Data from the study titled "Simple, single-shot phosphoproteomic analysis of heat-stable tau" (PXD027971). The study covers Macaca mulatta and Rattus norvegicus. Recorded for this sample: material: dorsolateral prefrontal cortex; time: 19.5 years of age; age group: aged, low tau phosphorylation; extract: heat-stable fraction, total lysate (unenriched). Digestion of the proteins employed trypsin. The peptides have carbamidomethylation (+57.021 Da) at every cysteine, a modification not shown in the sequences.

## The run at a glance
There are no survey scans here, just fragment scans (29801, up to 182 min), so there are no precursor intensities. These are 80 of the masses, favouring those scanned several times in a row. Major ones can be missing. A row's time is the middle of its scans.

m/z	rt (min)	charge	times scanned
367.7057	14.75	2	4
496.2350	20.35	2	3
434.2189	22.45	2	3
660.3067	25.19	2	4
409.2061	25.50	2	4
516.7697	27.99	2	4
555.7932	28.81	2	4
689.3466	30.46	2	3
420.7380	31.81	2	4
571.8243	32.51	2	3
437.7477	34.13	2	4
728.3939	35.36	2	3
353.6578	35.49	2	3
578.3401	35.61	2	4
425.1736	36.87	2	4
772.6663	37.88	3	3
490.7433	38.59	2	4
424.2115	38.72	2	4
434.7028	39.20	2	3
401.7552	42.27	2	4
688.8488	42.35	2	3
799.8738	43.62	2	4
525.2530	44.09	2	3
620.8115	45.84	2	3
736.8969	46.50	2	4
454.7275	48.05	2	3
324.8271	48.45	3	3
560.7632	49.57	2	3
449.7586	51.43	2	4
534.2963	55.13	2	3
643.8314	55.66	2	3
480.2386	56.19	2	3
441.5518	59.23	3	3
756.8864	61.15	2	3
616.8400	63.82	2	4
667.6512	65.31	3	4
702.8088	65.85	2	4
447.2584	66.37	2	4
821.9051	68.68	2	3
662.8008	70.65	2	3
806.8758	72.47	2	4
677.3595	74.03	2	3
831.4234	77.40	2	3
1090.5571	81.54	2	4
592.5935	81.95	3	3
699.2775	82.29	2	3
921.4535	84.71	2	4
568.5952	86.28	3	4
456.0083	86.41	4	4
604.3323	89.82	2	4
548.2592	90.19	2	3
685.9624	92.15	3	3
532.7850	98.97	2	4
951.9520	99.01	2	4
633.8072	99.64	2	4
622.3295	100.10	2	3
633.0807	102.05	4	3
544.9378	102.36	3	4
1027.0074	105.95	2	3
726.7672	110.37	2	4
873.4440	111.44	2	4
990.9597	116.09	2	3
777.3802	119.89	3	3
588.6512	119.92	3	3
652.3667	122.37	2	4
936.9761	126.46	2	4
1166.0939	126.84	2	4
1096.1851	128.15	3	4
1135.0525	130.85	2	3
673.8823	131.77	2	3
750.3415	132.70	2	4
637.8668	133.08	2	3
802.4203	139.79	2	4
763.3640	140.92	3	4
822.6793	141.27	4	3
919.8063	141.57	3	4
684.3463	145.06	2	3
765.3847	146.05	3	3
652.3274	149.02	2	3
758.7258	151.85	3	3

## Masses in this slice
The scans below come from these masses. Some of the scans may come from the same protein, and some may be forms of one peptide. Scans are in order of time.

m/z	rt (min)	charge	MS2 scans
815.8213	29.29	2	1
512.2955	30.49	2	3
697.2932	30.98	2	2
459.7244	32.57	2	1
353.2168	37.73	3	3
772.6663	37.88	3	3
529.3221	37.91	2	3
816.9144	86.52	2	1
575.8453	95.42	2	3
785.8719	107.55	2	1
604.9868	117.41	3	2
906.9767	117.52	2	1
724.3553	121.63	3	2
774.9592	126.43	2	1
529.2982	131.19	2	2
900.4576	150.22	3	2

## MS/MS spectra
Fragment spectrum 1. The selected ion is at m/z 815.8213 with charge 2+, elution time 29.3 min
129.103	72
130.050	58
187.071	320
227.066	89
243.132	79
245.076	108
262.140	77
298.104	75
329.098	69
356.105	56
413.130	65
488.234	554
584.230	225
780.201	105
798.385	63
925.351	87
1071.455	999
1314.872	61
Matches: {"EDEGEPGDEGQPEDK": 0.90}
Assignments: 262.140 y2, 488.234 y4, 1071.455 y10, 245.076 b2, 129.103 y1-H2O, 227.066 b2-H2O, 356.105 b3-H2O, 413.130 b4-H2O, 187.071 EG internal, 584.230 PGDEGQ internal

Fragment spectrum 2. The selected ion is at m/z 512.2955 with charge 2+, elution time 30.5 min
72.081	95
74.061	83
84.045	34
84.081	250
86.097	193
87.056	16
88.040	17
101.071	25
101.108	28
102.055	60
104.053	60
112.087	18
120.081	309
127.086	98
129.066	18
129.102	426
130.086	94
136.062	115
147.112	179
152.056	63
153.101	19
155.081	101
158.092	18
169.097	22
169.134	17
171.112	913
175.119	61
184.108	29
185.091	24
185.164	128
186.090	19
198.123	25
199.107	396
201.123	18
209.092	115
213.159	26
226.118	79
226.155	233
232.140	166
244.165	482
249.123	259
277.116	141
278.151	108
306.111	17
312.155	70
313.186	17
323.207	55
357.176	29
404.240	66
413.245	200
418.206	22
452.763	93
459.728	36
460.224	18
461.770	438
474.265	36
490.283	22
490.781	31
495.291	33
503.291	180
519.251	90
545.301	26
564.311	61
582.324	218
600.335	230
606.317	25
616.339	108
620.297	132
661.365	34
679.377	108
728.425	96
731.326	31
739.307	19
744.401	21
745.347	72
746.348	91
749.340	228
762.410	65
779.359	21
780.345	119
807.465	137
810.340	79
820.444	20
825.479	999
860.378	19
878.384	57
Matches: {"TPPKSPATPK": 0.99}
Assignments: 147.112 y1, 244.165 y2, 600.335 y6, 728.425 y7, 825.479 y8, 413.245 y8^2, 461.770 y9^2, 199.107 b2, 679.377 b7, 129.102 y1-H2O, 130.086 y1-NH3, 226.155 y2-H2O, 495.291 y5-H2O, 582.324 y6-H2O, 807.465 y8-H2O, 404.240 y8-H2O^2, 452.763 y9-H2O^2, 278.151 b3-H2O, 661.365 b7-H2O, 762.410 b8-H2O, 74.061 a1, 171.112 a2, 503.291 precursor-H2O^2, 169.097 PA internal, 185.091 SP internal, 313.186 PKS internal, 323.207 PPK internal, 357.176 SPAT internal, 84.081 K-NH3 immonium, 101.108 K immonium
Probable co-eluting peptide: FEETTADGR [z=2] - 175.119 y1, 232.140 y2, 277.116 b2, 418.206 y4, 519.251 y5, 620.297 y6, 749.340 y7, 878.384 y8

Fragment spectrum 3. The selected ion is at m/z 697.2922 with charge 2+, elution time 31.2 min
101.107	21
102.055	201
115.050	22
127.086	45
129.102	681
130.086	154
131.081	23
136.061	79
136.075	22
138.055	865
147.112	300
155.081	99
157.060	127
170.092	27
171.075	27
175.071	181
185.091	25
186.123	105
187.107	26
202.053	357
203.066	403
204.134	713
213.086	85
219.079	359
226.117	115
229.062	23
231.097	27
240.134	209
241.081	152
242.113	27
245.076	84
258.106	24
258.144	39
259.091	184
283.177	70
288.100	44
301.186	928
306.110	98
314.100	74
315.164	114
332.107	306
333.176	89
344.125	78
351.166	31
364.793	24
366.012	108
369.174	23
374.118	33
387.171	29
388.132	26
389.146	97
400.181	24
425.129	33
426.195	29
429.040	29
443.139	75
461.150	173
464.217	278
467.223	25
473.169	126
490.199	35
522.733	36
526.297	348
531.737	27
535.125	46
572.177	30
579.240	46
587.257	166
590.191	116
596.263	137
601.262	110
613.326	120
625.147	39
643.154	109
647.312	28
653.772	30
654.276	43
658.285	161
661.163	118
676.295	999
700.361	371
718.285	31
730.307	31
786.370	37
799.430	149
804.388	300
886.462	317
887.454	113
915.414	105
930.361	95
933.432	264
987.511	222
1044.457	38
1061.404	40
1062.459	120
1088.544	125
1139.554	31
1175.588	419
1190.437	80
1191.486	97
Matches: {"SDEEEKPDMEGK": 0.99}
Assignments: 147.112 y1, 204.134 y2, 333.176 y3, 464.217 y4, 579.240 y5, 676.295 y6, 804.388 y7, 933.432 y8, 467.223 y8^2, 1062.459 y9, 531.737 y9^2, 596.263 y10^2, 653.772 y11^2, 203.066 b2, 332.107 b3, 461.150 b4, 590.191 b5, 718.285 b6, 930.361 b8, 1061.404 b9, 1190.437 b10, 129.102 y1-H2O, 130.086 y1-NH3, 186.123 y2-H2O, 187.107 y2-NH3, 315.164 y3-H2O, 658.285 y6-H2O, 786.370 y7-H2O, 915.414 y8-H2O, 1044.457 y9-H2O, 522.733 y9-H2O^2, 587.257 y10-H2O^2, 314.100 b3-H2O, 443.139 b4-H2O, 572.177 b5-H2O, 175.071 a2, 344.125 PDM internal, 374.118 DEE internal, 388.132 EEE internal, 473.169 PDME internal, 101.107 K immonium, 102.055 E immonium, 654.276 y11^2 M+1
Probable co-eluting peptide: AM[+15.9949]STTSVSSPQPGK [z=2] - 219.079 b2, 301.186 y3, 306.110 b3, 526.297 y5, 613.326 y6, 700.361 y7, 799.430 y8, 886.462 y9, 987.511 y10, 1175.588 y12

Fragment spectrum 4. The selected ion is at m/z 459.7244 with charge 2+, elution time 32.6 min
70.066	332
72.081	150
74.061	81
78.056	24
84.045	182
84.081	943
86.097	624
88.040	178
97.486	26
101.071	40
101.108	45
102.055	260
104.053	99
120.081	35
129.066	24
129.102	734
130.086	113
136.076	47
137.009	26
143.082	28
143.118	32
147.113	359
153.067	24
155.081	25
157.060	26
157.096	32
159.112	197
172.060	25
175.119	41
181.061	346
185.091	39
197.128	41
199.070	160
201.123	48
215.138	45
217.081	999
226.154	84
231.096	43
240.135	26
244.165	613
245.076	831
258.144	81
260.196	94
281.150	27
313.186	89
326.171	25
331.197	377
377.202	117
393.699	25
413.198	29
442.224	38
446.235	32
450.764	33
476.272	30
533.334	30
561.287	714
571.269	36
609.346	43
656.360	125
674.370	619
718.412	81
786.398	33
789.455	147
Matches: {"DELTESPK": 0.99}
Assignments: 147.113 y1, 244.165 y2, 331.197 y3, 561.287 y5, 281.150 y5^2, 674.370 y6, 245.076 b2, 129.102 y1-H2O, 130.086 y1-NH3, 226.154 y2-H2O, 313.186 y3-H2O, 442.224 y4-H2O, 656.360 y6-H2O, 393.699 y7-NH3^2, 88.040 a1, 217.081 a2, 157.096 SP-CO internal, 185.091 SP internal, 197.128 LT-H2O internal, 215.138 LT internal, 231.096 TE internal, 70.066 P immonium, 74.061 T immonium, 84.045 E-H2O immonium, 84.081 K-NH3 immonium, 86.097 L/I immonium, 101.108 K immonium, 102.055 E immonium

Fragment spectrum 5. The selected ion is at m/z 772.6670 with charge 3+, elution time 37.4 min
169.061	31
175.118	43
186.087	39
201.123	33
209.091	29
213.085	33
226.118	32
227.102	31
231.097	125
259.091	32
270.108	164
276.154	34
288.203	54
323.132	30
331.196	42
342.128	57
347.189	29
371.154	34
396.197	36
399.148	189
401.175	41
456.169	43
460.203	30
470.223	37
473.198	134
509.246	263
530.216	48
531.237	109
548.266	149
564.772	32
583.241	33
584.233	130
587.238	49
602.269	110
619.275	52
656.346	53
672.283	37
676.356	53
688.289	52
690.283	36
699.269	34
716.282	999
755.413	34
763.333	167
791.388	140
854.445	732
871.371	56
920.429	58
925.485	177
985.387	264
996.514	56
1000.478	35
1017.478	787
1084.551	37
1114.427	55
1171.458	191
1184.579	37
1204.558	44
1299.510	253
Matches: {"REDEGEPGDEGQPEDKGSQEK": 0.99}
Assignments: 276.154 y2, 548.266 y5, 676.356 y6, 791.388 y7, 396.197 y7^2, 920.429 y8, 1017.478 y9, 509.246 y9^2, 401.175 b3, 530.216 b4, 587.238 b5, 716.282 b6, 985.387 b9, 1114.427 b10, 1171.458 b11, 1299.510 b12, 531.237 y5-NH3, 699.269 b6-NH3, 688.289 a6, 186.087 GQ internal, 209.091 EP-H2O internal, 226.118 QP internal, 227.102 EP internal, 270.108 PGD internal, 342.128 PED internal, 399.148 EPGD internal, 456.169 PGDEG internal, 470.223 PEDK internal, 584.233 PGDEGQ internal

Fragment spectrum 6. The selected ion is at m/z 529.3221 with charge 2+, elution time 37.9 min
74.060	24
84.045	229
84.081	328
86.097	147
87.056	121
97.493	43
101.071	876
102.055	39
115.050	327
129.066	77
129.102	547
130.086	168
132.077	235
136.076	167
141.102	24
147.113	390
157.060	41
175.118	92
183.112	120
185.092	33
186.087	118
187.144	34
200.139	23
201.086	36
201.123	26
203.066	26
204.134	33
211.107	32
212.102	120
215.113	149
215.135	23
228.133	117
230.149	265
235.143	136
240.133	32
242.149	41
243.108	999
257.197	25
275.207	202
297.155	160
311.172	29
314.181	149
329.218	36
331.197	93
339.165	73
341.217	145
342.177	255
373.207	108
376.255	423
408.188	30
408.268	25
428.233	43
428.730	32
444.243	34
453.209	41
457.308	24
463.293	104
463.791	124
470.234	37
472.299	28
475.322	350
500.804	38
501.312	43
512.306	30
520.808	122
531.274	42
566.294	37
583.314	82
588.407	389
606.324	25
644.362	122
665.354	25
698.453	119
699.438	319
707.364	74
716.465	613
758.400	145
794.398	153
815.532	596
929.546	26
Matches: {"GGQVQIVTKK": 0.99}
Assignments: 147.113 y1, 275.207 y2, 376.255 y3, 475.322 y4, 588.407 y5, 716.465 y6, 815.532 y7, 408.268 y7^2, 472.299 y8^2, 115.050 b2, 243.108 b3, 342.177 b4, 470.234 b5, 583.314 b6, 129.102 y1-H2O, 130.086 y1-NH3, 257.197 y2-H2O, 457.308 y4-H2O, 698.453 y6-H2O, 699.438 y6-NH3, 463.293 y8-H2O^2, 463.791 y8-NH3^2, 453.209 b5-NH3, 566.294 b6-NH3, 665.354 b7-NH3, 87.056 a2, 215.113 a3, 314.181 a4, 520.808 precursor-NH3^2, 183.112 VT-H2O internal, 186.087 GQ internal, 200.139 QV-CO internal, 201.123 VT internal, 228.133 QV internal, 230.149 TK internal, 242.149 QI internal, 329.218 VTK internal, 341.217 VQI internal, 74.060 T immonium, 84.045 Q-NH3 immonium, 84.081 K-NH3 immonium, 86.097 L/I immonium, 101.071 Q immonium

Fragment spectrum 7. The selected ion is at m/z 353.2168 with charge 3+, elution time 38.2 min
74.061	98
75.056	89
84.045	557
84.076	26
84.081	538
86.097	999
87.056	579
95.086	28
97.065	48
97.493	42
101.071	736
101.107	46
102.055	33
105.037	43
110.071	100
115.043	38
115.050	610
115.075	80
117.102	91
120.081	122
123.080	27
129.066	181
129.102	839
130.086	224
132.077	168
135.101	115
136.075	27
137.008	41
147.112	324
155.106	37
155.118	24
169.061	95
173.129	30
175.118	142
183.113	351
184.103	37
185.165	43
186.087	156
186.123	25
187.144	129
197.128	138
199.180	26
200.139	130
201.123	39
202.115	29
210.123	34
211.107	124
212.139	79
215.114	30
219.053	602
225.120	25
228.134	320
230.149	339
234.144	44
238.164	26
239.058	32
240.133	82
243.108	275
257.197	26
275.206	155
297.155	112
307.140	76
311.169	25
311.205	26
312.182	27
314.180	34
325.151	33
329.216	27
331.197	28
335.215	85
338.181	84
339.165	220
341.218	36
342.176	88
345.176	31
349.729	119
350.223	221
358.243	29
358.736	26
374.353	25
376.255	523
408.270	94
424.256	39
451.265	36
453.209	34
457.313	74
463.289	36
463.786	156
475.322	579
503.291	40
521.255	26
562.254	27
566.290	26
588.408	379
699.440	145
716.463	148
Same neutral mass as scan 6, in a different charge state and at about the same time. Recurring here: that scan's b4, y1, y2, y3, y4, y5, y6 and y7^2.
Matches: {"GGQVQIVTKK": 0.99}
Assignments: 147.112 y1, 74.061 y1^2, 275.206 y2, 376.255 y3, 475.322 y4, 238.164 y4^2, 588.408 y5, 716.463 y6, 358.736 y6^2, 408.270 y7^2, 115.050 b2, 243.108 b3, 342.176 b4, 129.102 y1-H2O, 130.086 y1-NH3, 257.197 y2-H2O, 358.243 y3-H2O, 457.313 y4-H2O, 699.440 y6-NH3, 349.729 y6-H2O^2, 350.223 y6-NH3^2, 463.289 y8-H2O^2, 463.786 y8-NH3^2, 325.151 b4-NH3, 453.209 b5-NH3, 566.290 b6-NH3, 87.056 a2, 215.114 a3, 314.180 a4, 173.129 VT-CO internal, 183.113 VT-H2O internal, 186.087 GQ internal, 200.139 QV-CO internal, 201.123 VT internal, 212.139 TK-H2O internal, 228.134 QV internal, 230.149 TK internal, 311.205 VTK-H2O internal, 329.216 VTK internal, 341.218 VQI internal, 84.045 Q-NH3 immonium, 84.081 K-NH3 immonium, 86.097 L/I immonium, 101.071 Q immonium, 101.107 K immonium

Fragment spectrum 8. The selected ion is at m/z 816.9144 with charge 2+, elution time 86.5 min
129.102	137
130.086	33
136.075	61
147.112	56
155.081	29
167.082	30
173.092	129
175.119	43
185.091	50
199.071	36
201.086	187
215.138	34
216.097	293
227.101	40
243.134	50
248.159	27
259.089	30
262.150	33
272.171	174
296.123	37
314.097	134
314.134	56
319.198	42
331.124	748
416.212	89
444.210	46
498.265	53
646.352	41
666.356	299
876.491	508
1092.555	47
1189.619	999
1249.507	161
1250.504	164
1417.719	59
Matches: {"SQDLPSEPLPAPEPR": 0.99}
Assignments: 175.119 y1, 272.171 y2, 498.265 y4, 666.356 y6, 876.491 y8, 1092.555 y10, 1189.619 y11, 1417.719 y13, 216.097 b2, 331.124 b3, 444.210 b4, 199.071 b2-NH3, 314.097 b3-NH3, 416.212 a4, 167.082 PS-H2O internal, 185.091 PS internal, 227.101 EP internal, 296.123 PSE-H2O internal, 314.134 PSE internal

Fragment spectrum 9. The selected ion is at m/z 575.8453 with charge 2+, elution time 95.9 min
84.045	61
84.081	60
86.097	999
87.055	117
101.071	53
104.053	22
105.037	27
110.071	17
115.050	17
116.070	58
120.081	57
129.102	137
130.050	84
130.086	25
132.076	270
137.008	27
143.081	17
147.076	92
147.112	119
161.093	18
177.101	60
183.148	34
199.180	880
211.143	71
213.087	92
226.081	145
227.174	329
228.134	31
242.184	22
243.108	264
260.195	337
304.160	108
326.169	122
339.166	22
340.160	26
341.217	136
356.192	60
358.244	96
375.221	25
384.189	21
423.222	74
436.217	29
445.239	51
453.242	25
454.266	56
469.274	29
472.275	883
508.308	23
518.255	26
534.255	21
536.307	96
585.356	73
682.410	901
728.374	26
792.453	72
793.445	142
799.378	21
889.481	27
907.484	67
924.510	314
Matches: {"LINQPLPDLK": 0.99}
Assignments: 147.112 y1, 260.195 y2, 375.221 y3, 472.275 y4, 585.356 y5, 682.410 y6, 924.510 y8, 227.174 b2, 341.217 b3, 469.274 b4, 129.102 y1-H2O, 130.086 y1-NH3, 242.184 y2-H2O, 454.266 y4-H2O, 792.453 y7-H2O, 793.445 y7-NH3, 907.484 y8-NH3, 199.180 a2, 183.148 PL-CO internal, 211.143 PL internal, 213.087 PD internal, 228.134 IN internal, 243.108 NQ internal, 326.169 LPD internal, 340.160 NQP internal, 356.192 INQ internal, 423.222 PLPD internal, 453.242 INQP internal, 536.307 PLPDL internal, 84.045 Q-NH3 immonium, 84.081 K-NH3 immonium, 86.097 L/I immonium, 87.055 N immonium, 101.071 Q immonium

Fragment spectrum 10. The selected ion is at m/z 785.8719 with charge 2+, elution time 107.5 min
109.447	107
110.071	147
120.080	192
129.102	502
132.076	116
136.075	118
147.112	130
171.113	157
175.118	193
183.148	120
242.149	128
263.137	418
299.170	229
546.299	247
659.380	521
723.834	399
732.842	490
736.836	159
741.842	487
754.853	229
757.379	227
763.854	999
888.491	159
Matches: unassigned

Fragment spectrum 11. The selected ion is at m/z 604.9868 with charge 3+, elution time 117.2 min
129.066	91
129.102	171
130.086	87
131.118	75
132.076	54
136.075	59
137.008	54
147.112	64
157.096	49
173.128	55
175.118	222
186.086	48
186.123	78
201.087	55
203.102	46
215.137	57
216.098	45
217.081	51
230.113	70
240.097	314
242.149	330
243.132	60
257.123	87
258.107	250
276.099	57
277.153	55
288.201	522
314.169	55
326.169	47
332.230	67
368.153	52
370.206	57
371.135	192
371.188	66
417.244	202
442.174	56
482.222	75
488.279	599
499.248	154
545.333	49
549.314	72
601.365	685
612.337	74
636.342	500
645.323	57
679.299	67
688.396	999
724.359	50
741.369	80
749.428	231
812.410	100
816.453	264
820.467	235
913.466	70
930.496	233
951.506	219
Matches: {"LQQELEAANQSLAELR": 0.99}
Assignments: 175.118 y1, 288.201 y2, 417.244 y3, 488.279 y4, 601.365 y5, 688.396 y6, 816.453 y7, 930.496 y8, 242.149 b2, 370.206 b3, 499.248 b4, 612.337 b5, 741.369 b6, 812.410 b7, 913.466 y8-NH3, 482.222 b4-NH3, 186.086 AN internal, 201.087 EA internal, 215.137 EL-CO internal, 216.098 QS internal, 230.113 QE-CO internal, 240.097 QE-H2O internal, 243.132 EL internal, 257.123 QQ internal, 258.107 QE internal, 314.169 LEA internal, 371.188 QEL internal

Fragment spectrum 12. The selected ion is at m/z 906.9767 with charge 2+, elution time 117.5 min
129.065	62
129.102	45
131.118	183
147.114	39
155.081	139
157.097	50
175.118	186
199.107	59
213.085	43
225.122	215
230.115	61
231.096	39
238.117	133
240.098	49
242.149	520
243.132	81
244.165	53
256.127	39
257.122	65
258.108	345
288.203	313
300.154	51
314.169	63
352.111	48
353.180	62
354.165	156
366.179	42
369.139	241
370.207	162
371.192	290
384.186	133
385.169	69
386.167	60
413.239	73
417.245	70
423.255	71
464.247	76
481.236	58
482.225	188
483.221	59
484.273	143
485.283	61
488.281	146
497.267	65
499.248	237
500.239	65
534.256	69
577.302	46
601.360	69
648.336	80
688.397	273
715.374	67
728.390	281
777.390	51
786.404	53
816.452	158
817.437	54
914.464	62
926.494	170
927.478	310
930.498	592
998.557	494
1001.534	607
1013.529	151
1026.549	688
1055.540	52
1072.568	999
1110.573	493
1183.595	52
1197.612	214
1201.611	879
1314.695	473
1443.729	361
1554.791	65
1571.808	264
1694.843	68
Same neutral mass as scan 11, at another charge and at about the same time. The peaks in common include that scan's y1, y2, y3, y4, y5, y6, y7 and y8.
Matches: {"LQQELEAANQSLAELR": 0.99}
Assignments: 175.118 y1, 288.203 y2, 417.245 y3, 488.281 y4, 601.360 y5, 688.397 y6, 816.452 y7, 930.498 y8, 1001.534 y9, 1072.568 y10, 1201.611 y11, 1314.695 y12, 1443.729 y13, 1571.808 y14, 786.404 y14^2, 242.149 b2, 370.207 b3, 499.248 b4, 1055.540 y10-NH3, 1183.595 y11-H2O, 777.390 y14-H2O^2, 225.122 b2-NH3, 353.180 b3-NH3, 481.236 b4-H2O, 482.225 b4-NH3, 230.115 QE-CO internal, 240.098 QE-H2O internal, 243.132 EL internal, 257.122 QQ internal, 258.108 QE internal, 314.169 LEA internal, 371.192 QEL internal, 386.167 QQE internal

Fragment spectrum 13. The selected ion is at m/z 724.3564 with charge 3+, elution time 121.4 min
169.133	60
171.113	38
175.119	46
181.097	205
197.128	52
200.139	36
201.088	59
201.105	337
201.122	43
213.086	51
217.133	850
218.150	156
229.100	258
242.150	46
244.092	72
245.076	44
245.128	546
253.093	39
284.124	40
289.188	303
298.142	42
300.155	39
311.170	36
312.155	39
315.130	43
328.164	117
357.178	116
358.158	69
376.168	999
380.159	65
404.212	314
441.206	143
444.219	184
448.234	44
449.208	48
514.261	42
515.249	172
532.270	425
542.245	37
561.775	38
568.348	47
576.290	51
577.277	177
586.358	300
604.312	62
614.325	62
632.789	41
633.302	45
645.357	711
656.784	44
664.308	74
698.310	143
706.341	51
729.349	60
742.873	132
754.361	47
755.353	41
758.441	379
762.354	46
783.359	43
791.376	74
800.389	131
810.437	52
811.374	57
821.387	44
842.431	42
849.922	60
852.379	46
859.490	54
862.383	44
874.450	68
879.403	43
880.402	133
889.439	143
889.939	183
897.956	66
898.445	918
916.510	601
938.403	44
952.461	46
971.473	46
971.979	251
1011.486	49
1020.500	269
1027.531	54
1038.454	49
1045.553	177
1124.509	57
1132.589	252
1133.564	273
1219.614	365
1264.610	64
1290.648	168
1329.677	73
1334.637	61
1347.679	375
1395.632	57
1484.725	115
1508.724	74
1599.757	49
Matches: no confident match
Several fragments fit a peptide of similar m/z: MPFPVNHGASSEGTLLQDAAK [z=3] - 218.150 y2, 229.100 b2, 289.188 y3, 376.168 b3, 404.212 y4, 532.270 y5, 645.357 y6, 758.441 y7, 859.490 y8, 916.510 y9, 1045.553 y10, 1132.589 y11, 1219.614 y12, 1290.648 y13, 1347.679 y14, 1484.725 y15

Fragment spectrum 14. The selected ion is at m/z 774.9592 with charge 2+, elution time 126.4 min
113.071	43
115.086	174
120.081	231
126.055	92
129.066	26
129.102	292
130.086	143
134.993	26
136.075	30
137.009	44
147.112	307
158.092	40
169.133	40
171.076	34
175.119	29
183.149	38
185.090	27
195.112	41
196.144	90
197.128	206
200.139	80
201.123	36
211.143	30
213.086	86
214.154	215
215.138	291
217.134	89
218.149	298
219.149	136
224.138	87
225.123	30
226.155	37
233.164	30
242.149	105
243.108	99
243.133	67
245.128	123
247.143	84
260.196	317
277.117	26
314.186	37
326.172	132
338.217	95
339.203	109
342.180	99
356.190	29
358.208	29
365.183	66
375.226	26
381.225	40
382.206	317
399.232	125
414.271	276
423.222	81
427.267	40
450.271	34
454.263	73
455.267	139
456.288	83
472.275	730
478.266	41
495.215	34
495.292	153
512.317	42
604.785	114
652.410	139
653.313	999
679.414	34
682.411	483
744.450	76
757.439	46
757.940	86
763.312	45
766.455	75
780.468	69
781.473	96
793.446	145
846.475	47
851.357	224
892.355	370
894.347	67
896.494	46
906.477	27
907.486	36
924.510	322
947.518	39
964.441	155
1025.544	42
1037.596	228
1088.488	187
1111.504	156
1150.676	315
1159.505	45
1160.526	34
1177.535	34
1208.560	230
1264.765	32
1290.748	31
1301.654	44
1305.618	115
Compared with scan 9, the neutral mass is about 398.23 Da heavier. The peaks in common include scan 9's y1, y2, y3, y4, y6 and y8.
Matches: {"QLR[+0.9840]LINQPLPDLK": 0.99}
Assignments: 147.112 y1, 260.196 y2, 375.226 y3, 472.275 y4, 682.411 y6, 924.510 y8, 1037.596 y9, 1150.676 y10, 242.149 b2, 399.232 b3, 512.317 b4, 129.102 y1-H2O, 130.086 y1-NH3, 454.263 y4-H2O, 793.446 y7-NH3, 907.486 y8-NH3, 224.138 b2-H2O, 225.123 b2-NH3, 381.225 b3-H2O, 382.206 b3-NH3, 495.292 b4-NH3, 947.518 b8-NH3, 214.154 a2, 326.172 LPD internal, 339.203 QPL internal, 356.190 INQ internal, 423.222 PLPD internal

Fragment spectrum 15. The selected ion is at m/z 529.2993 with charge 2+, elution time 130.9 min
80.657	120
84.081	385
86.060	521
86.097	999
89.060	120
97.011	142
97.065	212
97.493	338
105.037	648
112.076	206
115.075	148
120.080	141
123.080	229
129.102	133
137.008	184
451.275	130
Matches: unassigned

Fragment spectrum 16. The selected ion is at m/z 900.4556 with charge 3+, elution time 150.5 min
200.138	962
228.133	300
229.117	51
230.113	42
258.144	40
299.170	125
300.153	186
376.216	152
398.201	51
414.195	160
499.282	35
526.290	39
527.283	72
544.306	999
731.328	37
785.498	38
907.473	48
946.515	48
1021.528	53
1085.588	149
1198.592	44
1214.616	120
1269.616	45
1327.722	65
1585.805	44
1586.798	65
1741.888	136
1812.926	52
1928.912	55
Matches: {"NIADLMTQAGVEELEGENKIPATQK": 0.99}
Assignments: 376.216 y3, 544.306 y5, 785.498 y7, 1085.588 y10, 1214.616 y11, 1327.722 y12, 1585.805 y14, 1741.888 y16, 1812.926 y17, 1021.528 y19^2, 228.133 b2, 299.170 b3, 414.195 b4, 527.283 b5, 258.144 y2-NH3, 526.290 y5-H2O, 200.138 a2, 499.282 a5, 229.117 DL internal, 230.113 TQ internal, 300.153 IAD internal, 398.201 PATQ internal, 1586.798 y14 M+1

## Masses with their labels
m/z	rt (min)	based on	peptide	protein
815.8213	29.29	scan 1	EDEGEPGDEGQPEDK	TCEAL6
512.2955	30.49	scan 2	TPPKSPATPK	Microtubule-associated protein (G7N8T0)
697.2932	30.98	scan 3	SDEEEKPDMEGK	TCEAL6
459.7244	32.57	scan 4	DELTESPK	Hyaluronan/mRNA-binding protein domain-containing protein (G7MHJ1)
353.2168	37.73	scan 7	GGQVQIVTKK	Microtubule-associated protein (G7N8T0)
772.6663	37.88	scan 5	REDEGEPGDEGQPEDKGSQEK	TCEAL6
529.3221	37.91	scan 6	GGQVQIVTKK	Microtubule-associated protein (G7N8T0)
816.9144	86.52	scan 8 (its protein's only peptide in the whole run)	SQDLPSEPLPAPEPR	STK32C (rests on one peptide)
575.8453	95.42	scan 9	LINQPLPDLK	Microtubule-associated protein (G7N8T0)
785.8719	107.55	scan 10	no label	-
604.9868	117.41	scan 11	LQQELEAANQSLAELR	GRIP1-associated protein 1 (A0A8J8YEX6)
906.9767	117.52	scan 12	LQQELEAANQSLAELR	GRIP1-associated protein 1 (A0A8J8YEX6)
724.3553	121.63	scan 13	no label	-
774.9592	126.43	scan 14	QLR[+0.9840]LINQPLPDLK	Microtubule-associated protein (G7N8T0)
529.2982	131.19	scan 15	no label	-
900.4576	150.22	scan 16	NIADLMTQAGVEELEGENKIPATQK	HSBP1

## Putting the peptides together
- Scans 1, 3 and 5: 3 peptides of Transcription elongation factor A like 6 (TCEAL6, F6V1R2). These scans cover residues 30-41 and 48-68 of its 200 residues.
- Scans 2, 6, 7, 9 and 14: 4 peptides of Microtubule-associated protein (EGK_04746, G7N8T0). These scans cover residues 1649-1671 and 1689-1698 of its 1827 residues.